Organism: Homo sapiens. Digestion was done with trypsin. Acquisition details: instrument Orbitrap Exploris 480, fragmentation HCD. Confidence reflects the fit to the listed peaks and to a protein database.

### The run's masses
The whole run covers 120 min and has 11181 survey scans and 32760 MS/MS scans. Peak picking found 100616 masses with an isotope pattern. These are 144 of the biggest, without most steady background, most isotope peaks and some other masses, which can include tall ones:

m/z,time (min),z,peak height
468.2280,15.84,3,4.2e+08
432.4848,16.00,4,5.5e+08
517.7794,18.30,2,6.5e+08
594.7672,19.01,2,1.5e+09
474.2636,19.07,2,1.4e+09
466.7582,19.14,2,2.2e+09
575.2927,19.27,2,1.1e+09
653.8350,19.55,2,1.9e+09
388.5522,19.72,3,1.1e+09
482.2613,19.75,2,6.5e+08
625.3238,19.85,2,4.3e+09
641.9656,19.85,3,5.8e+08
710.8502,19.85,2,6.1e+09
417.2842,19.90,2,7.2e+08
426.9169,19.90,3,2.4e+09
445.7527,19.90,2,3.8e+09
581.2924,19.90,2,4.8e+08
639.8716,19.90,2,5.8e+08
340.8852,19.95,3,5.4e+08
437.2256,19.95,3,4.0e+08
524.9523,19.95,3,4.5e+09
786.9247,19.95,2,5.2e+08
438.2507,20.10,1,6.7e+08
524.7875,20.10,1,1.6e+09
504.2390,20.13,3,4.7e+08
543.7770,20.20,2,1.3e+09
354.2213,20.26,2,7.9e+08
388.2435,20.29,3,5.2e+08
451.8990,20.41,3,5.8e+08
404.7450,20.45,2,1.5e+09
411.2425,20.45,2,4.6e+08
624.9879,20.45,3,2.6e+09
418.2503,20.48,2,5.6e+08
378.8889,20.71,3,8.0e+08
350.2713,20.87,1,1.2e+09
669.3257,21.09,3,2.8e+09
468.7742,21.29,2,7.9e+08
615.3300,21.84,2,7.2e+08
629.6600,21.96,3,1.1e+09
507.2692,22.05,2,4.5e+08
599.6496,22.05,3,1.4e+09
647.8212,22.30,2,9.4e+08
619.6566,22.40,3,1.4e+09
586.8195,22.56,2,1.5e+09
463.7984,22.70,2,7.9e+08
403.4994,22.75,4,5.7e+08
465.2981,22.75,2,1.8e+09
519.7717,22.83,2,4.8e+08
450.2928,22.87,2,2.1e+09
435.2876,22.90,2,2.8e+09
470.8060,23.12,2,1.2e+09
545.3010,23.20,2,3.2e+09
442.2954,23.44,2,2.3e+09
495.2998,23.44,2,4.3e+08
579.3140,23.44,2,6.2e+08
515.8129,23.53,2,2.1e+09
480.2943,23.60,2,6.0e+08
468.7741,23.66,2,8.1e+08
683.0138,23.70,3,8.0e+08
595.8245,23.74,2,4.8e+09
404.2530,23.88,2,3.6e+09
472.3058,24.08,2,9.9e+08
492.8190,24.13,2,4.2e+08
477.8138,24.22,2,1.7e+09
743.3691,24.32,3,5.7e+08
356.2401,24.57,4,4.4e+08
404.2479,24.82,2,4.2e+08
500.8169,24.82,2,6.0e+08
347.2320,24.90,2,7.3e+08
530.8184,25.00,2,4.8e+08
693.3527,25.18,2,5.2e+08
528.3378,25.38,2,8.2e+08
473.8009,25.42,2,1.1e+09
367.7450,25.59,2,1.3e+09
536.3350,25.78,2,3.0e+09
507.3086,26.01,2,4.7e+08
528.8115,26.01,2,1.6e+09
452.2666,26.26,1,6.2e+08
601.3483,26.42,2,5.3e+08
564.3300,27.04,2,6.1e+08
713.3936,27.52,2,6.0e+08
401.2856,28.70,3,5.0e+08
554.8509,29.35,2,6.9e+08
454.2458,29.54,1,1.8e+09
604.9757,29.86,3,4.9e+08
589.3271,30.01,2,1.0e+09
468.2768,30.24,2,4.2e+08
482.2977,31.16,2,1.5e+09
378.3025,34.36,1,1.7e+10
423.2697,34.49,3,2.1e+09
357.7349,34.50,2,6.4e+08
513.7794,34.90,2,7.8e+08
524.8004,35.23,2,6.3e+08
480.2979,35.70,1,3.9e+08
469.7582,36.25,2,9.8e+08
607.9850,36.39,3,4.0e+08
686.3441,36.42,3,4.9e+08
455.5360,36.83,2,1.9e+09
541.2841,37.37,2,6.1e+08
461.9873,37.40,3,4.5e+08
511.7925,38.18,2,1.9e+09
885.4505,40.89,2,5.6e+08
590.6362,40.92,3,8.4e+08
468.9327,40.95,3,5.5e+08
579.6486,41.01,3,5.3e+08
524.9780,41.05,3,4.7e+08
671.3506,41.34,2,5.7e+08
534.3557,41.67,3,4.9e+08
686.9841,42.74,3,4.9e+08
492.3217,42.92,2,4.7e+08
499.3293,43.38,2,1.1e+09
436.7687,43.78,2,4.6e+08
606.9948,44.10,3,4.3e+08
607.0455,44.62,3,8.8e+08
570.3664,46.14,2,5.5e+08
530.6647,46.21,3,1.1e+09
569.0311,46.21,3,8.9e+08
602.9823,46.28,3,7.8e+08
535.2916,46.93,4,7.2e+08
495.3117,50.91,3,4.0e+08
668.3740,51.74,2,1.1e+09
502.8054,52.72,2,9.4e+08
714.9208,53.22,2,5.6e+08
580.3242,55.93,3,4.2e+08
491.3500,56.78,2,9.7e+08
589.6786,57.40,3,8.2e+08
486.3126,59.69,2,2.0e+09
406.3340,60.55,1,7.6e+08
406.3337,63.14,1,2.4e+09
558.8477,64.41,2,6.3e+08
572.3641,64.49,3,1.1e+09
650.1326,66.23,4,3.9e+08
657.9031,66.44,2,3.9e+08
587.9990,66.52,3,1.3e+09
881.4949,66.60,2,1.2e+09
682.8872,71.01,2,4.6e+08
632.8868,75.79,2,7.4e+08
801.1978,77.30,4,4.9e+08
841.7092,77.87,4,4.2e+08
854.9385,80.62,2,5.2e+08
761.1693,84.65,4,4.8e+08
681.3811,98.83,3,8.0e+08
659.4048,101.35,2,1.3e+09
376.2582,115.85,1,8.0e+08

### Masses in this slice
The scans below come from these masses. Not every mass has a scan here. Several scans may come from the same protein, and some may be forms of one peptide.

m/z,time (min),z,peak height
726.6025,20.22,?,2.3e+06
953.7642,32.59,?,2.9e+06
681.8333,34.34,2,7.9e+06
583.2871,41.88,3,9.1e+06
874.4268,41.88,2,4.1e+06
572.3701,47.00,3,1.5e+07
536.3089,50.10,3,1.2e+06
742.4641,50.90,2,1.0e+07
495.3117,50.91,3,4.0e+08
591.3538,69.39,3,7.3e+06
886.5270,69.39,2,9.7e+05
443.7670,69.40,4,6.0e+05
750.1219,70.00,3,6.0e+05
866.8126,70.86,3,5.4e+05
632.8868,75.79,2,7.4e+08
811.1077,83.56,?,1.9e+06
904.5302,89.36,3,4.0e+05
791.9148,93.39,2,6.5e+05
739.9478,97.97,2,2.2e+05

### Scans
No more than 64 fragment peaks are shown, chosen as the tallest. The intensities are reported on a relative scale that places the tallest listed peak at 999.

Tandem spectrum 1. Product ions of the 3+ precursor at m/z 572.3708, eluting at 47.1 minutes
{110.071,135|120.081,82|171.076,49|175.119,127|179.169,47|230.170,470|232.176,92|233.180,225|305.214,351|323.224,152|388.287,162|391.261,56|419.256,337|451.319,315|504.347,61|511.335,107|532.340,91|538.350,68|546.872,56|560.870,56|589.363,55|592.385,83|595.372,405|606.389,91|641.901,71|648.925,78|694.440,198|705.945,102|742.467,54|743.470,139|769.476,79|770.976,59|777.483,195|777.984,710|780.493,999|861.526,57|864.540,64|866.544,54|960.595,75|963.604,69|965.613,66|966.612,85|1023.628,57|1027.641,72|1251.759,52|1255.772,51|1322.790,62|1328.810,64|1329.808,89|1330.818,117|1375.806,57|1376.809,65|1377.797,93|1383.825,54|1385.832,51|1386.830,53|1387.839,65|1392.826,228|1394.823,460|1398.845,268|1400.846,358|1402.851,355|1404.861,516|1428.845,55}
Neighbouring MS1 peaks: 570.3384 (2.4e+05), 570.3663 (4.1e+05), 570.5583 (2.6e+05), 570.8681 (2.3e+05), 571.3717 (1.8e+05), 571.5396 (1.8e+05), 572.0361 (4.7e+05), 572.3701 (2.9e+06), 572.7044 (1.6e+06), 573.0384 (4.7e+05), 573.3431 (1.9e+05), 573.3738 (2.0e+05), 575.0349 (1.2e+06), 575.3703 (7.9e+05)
Sequence: [+304.2071]-NLGK[+304.2071]VGSK[+304.2071] [0.99]
Explained peaks: 305.214 tag ion; 391.261 a1; 419.256 b1; 451.319 y1; 504.347 a2; 511.335 b4²⁺; 532.340 b2; 538.350 y2; 560.870 b5²⁺; 589.363 b3; 592.385 y6²⁺; 595.372 y3; 648.925 y7²⁺; 694.440 y4

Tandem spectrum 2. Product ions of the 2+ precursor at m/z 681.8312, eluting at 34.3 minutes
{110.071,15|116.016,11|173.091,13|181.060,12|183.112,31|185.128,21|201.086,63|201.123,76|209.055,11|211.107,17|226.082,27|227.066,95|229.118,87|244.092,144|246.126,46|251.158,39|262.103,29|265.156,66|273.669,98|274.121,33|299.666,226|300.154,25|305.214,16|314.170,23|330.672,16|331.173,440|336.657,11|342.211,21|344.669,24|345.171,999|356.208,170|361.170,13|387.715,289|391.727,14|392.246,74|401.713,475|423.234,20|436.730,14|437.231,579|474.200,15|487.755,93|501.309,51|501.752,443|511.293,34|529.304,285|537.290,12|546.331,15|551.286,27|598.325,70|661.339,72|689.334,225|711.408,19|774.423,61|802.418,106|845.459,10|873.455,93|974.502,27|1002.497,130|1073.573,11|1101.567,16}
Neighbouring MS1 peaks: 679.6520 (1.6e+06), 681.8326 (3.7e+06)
Sequence: [+304.2071]-SHC[+57.0215]IAEVEN [0.99]
Explained peaks: 110.071 Imm-H; 173.091 AE-CO internal; 185.128 IA internal; 201.086 AE internal; 201.123 EV-CO internal; 211.107 EV-H2O internal; 229.118 EV internal; 244.092 y2-H2O; 246.126 C[+57.0215]I-CO internal; 262.103 y2; 274.121 C[+57.0215]I internal; 300.154 AEV internal; 305.214 tag ion; 314.170 IAE internal; 361.170 y3; 392.246 b1; 401.713 b4²⁺; 437.231 b5²⁺; 474.200 C[+57.0215]IAE internal; 501.309 a2; 501.752 b6²⁺; 511.293 b2-H2O; 529.304 b2; 551.286 b7²⁺; 661.339 a3; 689.334 b3; 774.423 a4; 802.418 b4; 845.459 a5; 873.455 b5; 974.502 a6; 1002.497 b6; 1073.573 a7; 1101.567 b7

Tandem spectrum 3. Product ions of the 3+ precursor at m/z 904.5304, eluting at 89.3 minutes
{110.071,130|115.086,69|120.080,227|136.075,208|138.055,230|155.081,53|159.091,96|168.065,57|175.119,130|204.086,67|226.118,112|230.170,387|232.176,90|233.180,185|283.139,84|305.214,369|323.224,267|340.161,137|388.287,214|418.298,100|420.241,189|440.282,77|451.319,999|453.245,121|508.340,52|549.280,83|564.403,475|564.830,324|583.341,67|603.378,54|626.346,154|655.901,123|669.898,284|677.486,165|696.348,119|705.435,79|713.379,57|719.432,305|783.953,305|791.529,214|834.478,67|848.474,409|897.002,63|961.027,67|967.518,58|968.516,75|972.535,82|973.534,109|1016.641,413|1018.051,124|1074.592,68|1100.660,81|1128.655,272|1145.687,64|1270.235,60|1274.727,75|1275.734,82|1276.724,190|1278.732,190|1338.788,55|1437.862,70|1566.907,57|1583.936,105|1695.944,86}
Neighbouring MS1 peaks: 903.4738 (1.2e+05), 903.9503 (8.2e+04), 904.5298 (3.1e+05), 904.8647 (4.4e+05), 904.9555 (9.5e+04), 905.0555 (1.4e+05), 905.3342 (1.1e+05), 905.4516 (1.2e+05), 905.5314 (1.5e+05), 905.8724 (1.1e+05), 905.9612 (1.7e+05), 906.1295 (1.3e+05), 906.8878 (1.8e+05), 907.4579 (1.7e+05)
Sequence: [+304.2071]-DEFK[+304.2071]PLVEEPQNLIK[+304.2071] [0.99]
Explained peaks: 120.080 Imm-F; 226.118 PQ internal; 305.214 tag ion; 340.161 PQN internal; 420.241 b1; 451.319 y1; 453.245 PQNL internal; 549.280 b2; 564.403 y2; 564.830 b4²⁺; 669.898 b6²⁺; 677.486 y3; 696.348 b3; 719.432 b7²⁺; 783.953 b8²⁺; 791.529 y4; 848.474 b9²⁺; 897.002 b10²⁺; 961.027 b11²⁺; 1016.641 y6; 1018.051 b12²⁺; 1074.592 b13²⁺; 1100.660 a4; 1128.655 b4; 1145.687 y7; 1274.727 y8; 1275.734 y8 M+1; 1338.788 b6; 1437.862 b7; 1566.907 b8; 1583.936 y11; 1695.944 b9

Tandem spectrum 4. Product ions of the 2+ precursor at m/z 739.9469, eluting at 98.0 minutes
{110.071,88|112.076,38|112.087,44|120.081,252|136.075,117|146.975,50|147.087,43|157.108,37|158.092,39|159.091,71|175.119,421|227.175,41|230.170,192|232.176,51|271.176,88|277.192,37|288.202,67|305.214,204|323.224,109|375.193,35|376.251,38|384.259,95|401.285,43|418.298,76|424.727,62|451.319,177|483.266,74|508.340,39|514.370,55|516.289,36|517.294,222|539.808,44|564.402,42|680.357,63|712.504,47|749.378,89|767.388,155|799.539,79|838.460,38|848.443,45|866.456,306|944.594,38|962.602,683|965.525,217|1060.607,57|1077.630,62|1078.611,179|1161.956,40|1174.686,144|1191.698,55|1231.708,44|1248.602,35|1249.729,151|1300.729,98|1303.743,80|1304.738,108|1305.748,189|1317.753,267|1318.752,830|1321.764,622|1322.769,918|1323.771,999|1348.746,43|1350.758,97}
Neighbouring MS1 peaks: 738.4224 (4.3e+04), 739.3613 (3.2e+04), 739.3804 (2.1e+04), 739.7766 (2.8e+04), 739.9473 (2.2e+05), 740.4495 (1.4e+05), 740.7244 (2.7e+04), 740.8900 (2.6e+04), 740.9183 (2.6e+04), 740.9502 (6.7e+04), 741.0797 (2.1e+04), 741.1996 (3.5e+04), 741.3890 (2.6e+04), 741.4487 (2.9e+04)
Sequence: [+304.2071]-PDYSVVLLLR [0.99]
Explained peaks: 112.087 Imm-R-NH3; 136.075 Imm-Y; 157.108 y1-H2O; 158.092 y1-NH3; 175.119 y1; 271.176 y2-NH3; 288.202 y2; 305.214 tag ion; 384.259 y3-NH3; 401.285 y3; 514.370 y4; 517.294 b2; 680.357 b3; 712.504 y6; 749.378 b4-H2O; 767.388 b4; 799.539 y7; 838.460 a5; 848.443 b5-H2O; 866.456 b5; 944.594 y8-H2O; 962.602 y8; 965.525 b6; 1060.607 b7-H2O; 1077.630 y9; 1078.611 b7; 1191.698 b8

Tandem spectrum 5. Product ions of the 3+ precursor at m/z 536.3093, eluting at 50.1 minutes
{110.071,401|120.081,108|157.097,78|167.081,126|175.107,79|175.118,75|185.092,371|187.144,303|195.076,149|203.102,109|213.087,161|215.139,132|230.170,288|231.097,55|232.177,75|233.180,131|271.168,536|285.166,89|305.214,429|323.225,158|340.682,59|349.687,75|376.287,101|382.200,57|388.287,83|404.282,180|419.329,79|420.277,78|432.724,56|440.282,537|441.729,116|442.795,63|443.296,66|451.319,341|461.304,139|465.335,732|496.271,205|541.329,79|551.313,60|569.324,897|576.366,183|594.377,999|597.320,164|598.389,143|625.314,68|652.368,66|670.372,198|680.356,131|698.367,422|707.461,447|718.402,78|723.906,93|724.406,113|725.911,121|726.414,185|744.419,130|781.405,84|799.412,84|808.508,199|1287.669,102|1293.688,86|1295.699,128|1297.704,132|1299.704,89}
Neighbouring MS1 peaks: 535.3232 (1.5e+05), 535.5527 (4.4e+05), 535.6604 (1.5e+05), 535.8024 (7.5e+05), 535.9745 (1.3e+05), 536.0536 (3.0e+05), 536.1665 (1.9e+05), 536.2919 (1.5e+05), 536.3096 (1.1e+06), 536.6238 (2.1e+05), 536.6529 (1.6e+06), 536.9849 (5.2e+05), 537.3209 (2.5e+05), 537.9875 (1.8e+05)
Sequence: [+304.2071]-TYETTLE[+14.0157]K[+304.2071] [0.90]
Explained peaks: 305.214 tag ion; 451.319 y1; 541.329 a2; 551.313 b2-H2O; 569.324 b2; 576.366 y2-H2O; 594.377 y2; 670.372 a3; 680.356 b3-H2O; 698.367 b3; 707.461 y3; 781.405 b4-H2O; 799.412 b4; 808.508 y4

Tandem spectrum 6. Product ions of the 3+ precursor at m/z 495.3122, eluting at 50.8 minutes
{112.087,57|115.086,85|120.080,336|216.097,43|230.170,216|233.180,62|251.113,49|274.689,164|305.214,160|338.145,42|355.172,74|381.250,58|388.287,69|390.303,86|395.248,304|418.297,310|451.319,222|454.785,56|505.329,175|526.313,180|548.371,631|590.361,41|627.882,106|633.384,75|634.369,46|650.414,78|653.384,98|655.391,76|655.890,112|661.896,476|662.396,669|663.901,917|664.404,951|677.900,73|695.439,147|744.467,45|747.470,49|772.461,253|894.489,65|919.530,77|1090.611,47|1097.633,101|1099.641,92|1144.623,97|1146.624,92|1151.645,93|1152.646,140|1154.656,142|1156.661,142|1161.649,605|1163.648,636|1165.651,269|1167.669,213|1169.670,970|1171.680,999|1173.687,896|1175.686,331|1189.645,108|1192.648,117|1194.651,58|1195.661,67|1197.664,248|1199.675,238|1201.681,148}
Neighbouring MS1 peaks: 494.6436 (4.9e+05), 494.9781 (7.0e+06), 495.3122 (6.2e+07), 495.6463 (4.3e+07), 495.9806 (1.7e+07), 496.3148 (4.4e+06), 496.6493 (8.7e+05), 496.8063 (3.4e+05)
Sequence: [+304.2071]-LSQRFPK[+304.2071] [0.99]
Explained peaks: 112.087 Imm-R-NH3; 120.080 Imm-F; 274.689 y2²⁺; 305.214 tag ion; 390.303 a1; 395.248 b4²⁺; 418.297 b1; 451.319 y1; 505.329 b2; 548.371 y2; 633.384 b3; 695.439 y3; 772.461 b4-NH3; 919.530 b5-NH3

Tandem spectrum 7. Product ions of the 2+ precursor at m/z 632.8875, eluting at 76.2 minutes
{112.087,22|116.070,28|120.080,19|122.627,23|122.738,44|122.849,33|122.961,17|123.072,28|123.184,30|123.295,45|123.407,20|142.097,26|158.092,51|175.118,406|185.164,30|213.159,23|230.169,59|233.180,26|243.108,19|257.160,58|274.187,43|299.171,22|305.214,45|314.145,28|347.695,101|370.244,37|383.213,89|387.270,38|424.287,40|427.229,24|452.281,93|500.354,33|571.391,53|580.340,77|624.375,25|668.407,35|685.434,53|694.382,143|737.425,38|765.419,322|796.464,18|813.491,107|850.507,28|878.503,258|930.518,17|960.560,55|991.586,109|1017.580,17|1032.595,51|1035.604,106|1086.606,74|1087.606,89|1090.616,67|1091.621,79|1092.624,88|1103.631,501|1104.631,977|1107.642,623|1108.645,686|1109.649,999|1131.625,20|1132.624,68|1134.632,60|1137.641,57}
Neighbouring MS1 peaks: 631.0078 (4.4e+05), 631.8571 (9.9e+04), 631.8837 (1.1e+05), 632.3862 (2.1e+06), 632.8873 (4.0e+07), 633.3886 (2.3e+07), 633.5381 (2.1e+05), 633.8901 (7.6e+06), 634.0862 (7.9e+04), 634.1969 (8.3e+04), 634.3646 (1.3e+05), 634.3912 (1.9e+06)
Sequence: [+304.2071]-FQNALLVR [0.65] / [+304.2071]-FQNALIVR [0.35]
Leucine and isoleucine cannot be told apart here.
Explained peaks, assuming the first: 112.087 Imm-R-NH3; 120.080 Imm-F; 158.092 y1-NH3; 175.118 y1; 257.160 y2-NH3; 274.187 y2; 299.171 NAL internal; 305.214 tag ion; 314.145 QNA internal; 370.244 y3-NH3; 387.270 y3; 424.287 a1; 427.229 QNAL internal; 452.281 b1; 500.354 y4; 571.391 y5; 580.340 b2; 624.375 parent-NH3²⁺; 668.407 y6-NH3; 685.434 y6; 694.382 b3; 737.425 a4; 765.419 b4; 796.464 y7-NH3; 813.491 y7; 850.507 a5; 878.503 b5; 991.586 b6

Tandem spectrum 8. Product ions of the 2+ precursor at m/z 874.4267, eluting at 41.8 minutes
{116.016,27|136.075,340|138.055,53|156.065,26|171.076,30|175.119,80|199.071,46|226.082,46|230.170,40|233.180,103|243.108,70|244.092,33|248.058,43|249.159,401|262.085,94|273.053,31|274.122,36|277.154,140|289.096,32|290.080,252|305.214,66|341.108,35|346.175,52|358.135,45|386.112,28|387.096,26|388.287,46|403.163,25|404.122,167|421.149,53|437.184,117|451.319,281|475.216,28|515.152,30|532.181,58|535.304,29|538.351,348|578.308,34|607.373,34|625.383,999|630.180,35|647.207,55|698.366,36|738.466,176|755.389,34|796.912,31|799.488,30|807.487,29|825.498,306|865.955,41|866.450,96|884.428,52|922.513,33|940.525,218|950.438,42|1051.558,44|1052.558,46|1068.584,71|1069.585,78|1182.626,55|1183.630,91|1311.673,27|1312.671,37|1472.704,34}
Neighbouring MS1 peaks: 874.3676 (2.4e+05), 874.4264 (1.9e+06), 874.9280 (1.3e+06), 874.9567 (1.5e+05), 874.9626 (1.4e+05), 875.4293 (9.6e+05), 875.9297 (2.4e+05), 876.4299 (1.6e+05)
Sequence: YIC[+57.0215]ENQDSISSK[+304.2071] [0.99]
Explained peaks: 136.075 Imm-Y; 226.082 EN-H2O internal; 243.108 NQ internal; 244.092 EN internal; 249.159 a2; 262.085 C[+57.0215]E-CO internal; 274.122 IC[+57.0215] internal; 277.154 b2; 290.080 C[+57.0215]E internal; 305.214 tag ion; 358.135 NQD internal; 386.112 C[+57.0215]EN-H2O internal; 403.163 IC[+57.0215]E internal; 404.122 C[+57.0215]EN internal; 437.184 b3; 451.319 y1; 532.181 C[+57.0215]ENQ internal; 538.351 y2; 607.373 y3-H2O; 625.383 y3; 738.466 y4; 807.487 y5-H2O; 825.498 y5; 922.513 y6-H2O; 940.525 y6; 1051.558 y7-NH3; 1052.558 y7-NH3 M+1; 1068.584 y7; 1069.585 y7 M+1; 1182.626 y8; 1311.673 y9; 1312.671 y9 M+1

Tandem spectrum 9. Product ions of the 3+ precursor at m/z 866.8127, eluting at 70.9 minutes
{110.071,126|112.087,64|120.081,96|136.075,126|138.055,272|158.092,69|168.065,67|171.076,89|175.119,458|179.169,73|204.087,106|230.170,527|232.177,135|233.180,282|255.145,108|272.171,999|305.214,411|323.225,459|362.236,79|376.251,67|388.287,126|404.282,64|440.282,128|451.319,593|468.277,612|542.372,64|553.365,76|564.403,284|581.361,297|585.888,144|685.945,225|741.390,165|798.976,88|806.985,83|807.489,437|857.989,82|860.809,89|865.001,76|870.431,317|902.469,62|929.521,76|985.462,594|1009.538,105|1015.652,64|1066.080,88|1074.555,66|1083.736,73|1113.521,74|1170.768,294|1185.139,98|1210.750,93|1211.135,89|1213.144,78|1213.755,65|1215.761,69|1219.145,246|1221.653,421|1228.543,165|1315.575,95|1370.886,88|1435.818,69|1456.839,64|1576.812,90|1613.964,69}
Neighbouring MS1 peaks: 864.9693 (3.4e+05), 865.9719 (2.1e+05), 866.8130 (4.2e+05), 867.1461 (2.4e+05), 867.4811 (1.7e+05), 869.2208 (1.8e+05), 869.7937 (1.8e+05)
Sequence: [+304.2071]-YIC[+57.0215]EN[+0.9840]QDSISSK[+304.2071]LK[+304.2071] [0.99]
Explained peaks: 136.075 Imm-Y; 305.214 tag ion; 440.282 a1; 451.319 y1; 468.277 b1; 542.372 y4²⁺; 553.365 a2; 564.403 y2; 581.361 b2; 585.888 y5²⁺; 685.945 y7²⁺; 741.390 b3; 798.976 y9-NH3²⁺; 807.489 y9²⁺; 860.809 parent-H2O³⁺; 865.001 y10²⁺; 870.431 b4; 929.521 y11²⁺; 985.462 b5; 1009.538 y12²⁺; 1066.080 y13²⁺; 1074.555 b13²⁺; 1083.736 y4; 1113.521 b6; 1170.768 y5; 1228.543 b7; 1315.575 b8; 1370.886 y7; 1613.964 y9

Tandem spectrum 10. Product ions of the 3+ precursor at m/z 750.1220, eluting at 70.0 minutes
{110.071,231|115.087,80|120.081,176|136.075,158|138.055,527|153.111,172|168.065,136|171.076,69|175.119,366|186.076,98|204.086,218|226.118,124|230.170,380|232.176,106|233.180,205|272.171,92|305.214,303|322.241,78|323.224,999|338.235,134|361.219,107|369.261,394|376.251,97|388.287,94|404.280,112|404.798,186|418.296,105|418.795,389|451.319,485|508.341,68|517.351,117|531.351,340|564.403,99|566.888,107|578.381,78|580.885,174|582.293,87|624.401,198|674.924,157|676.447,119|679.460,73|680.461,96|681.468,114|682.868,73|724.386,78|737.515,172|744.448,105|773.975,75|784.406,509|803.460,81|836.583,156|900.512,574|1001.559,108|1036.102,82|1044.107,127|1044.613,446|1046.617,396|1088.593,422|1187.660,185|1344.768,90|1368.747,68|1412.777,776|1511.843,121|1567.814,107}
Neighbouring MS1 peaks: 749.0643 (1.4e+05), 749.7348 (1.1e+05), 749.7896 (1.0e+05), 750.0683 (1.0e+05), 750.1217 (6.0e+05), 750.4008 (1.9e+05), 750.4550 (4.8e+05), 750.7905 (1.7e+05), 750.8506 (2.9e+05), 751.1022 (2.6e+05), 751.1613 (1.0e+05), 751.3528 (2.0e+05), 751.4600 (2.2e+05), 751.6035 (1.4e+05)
Sequence: [+304.2071]-K[+304.2071]VPQVSTPTLVEVSR [0.99]
Explained peaks: 175.119 y1; 305.214 tag ion; 361.219 y3; 369.261 b1²⁺; 418.795 b2²⁺; 531.351 b4²⁺; 580.885 b5²⁺; 624.401 b6²⁺; 674.924 b7²⁺; 737.515 b1; 744.448 parent-NH3³⁺; 773.975 b9²⁺; 803.460 y7; 836.583 b2; 900.512 y8; 1001.559 y9; 1088.593 y10; 1187.660 y11; 1412.777 y13; 1511.843 y14

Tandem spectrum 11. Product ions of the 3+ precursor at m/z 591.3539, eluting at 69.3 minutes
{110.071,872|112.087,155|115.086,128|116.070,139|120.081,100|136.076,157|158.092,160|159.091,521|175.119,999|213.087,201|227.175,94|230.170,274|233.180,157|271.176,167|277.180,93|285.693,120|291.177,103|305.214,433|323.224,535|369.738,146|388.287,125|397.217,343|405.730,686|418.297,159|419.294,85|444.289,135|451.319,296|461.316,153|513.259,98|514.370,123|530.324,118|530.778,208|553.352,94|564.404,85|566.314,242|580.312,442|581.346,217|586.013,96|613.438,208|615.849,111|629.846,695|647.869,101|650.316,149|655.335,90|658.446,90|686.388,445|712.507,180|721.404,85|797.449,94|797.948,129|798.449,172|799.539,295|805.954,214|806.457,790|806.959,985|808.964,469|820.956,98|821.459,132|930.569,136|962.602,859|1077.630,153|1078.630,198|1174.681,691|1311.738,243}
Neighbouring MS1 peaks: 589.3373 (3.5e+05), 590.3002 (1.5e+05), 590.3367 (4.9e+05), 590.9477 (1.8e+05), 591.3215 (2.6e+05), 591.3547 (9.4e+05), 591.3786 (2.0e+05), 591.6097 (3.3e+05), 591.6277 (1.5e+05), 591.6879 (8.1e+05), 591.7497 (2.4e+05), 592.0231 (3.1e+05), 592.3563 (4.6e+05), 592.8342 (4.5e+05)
Compared with scan 4, the neutral mass is about 293.16 Da heavier. Recurring here: scan 4's y1, y4, y6, y7, y8 and y9.
Sequence: [+304.2071]-RHPDYSVVLLLR [0.99]
Explained peaks: 110.071 Imm-H; 112.087 Imm-R-NH3; 136.076 Imm-Y; 158.092 y1-NH3; 175.119 y1; 213.087 PD internal; 227.175 LL internal; 271.176 y2-NH3; 291.177 b2-NH3²⁺; 305.214 tag ion; 397.217 b4-NH3²⁺; 405.730 b4²⁺; 461.316 b1; 514.370 y4; 530.778 b6²⁺; 580.312 b7²⁺; 581.346 b2-NH3; 613.438 y5; 629.846 b8²⁺; 686.388 b9²⁺; 712.507 y6; 799.539 y7; 962.602 y8; 1077.630 y9; 1078.630 y9 M+1; 1174.681 y10; 1311.738 y11

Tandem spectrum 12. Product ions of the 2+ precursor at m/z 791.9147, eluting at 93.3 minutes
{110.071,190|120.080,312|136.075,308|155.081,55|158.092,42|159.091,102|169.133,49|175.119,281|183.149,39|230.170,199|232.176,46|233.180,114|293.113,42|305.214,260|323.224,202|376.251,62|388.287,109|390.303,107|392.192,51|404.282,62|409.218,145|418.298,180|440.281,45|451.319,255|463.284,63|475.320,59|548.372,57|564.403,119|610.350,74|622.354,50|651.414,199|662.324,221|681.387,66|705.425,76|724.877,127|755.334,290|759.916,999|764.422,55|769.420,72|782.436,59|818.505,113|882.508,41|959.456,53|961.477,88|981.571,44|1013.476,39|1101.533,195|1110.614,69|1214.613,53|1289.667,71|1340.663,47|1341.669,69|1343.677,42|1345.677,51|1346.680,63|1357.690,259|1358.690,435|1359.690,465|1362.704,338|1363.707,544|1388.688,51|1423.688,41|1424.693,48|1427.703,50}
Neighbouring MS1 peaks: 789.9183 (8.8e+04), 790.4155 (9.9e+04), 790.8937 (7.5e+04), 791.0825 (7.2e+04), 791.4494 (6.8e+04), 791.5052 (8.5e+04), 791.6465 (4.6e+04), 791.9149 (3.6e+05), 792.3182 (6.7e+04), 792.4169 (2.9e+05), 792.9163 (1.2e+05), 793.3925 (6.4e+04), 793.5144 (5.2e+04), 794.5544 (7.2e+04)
Sequence: [+304.2071]-LGM[+15.9949]FLYEYAR [0.90]
Explained peaks: 120.080 Imm-F; 136.075 Imm-Y; 158.092 y1-NH3; 175.119 y1; 305.214 tag ion; 390.303 a1; 392.192 y3-NH3; 409.218 y3; 418.298 b1; 475.320 b2; 622.354 b3; 705.425 b4-CH4SO; 759.916 parent-CH4SO²⁺; 769.420 b4; 818.505 b5-CH4SO; 882.508 b5; 961.477 y7; 981.571 b6-CH4SO; 1101.533 y9-CH4SO; 1110.614 b7-CH4SO

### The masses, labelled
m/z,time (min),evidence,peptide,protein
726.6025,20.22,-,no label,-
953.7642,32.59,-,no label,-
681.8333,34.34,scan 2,[+304.2071]-SHC[+57.0215]IAEVEN,ALB
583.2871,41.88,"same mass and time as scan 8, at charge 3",YIC[+57.0215]ENQDSISSK[+304.2071],ALB
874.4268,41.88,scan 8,YIC[+57.0215]ENQDSISSK[+304.2071],ALB
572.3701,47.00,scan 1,[+304.2071]-NLGK[+304.2071]VGSK[+304.2071],ALB
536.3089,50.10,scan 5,[+304.2071]-TYETTLE[+14.0157]K[+304.2071],ALB
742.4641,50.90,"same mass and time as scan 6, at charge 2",[+304.2071]-LSQRFPK[+304.2071],ALB
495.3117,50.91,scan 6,[+304.2071]-LSQRFPK[+304.2071],ALB
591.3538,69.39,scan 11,[+304.2071]-RHPDYSVVLLLR,ALB
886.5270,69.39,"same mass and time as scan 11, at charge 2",[+304.2071]-RHPDYSVVLLLR,ALB
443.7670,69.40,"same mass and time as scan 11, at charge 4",[+304.2071]-RHPDYSVVLLLR,ALB
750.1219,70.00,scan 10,[+304.2071]-K[+304.2071]VPQVSTPTLVEVSR,ALB
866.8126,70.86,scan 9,[+304.2071]-YIC[+57.0215]EN[+0.9840]QDSISSK[+304.2071]LK[+304.2071],ALB
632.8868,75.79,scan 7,[+304.2071]-FQNALLVR (I or L uncertain),ALB
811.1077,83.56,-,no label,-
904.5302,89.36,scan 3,[+304.2071]-DEFK[+304.2071]PLVEEPQNLIK[+304.2071],ALB
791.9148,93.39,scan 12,[+304.2071]-LGM[+15.9949]FLYEYAR,ALB
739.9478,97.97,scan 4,[+304.2071]-PDYSVVLLLR,ALB

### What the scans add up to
- Scans 1, 2, 3, 4, 5, 6, 7, 8, 9, 10, 11 and 12: 12 peptides of Albumin (ALB, P02768). These scans cover residues 243-249, 287-300, 311-319, 351-372, 376-383, 399-413, 427-434 and 438-460 of its 609 residues.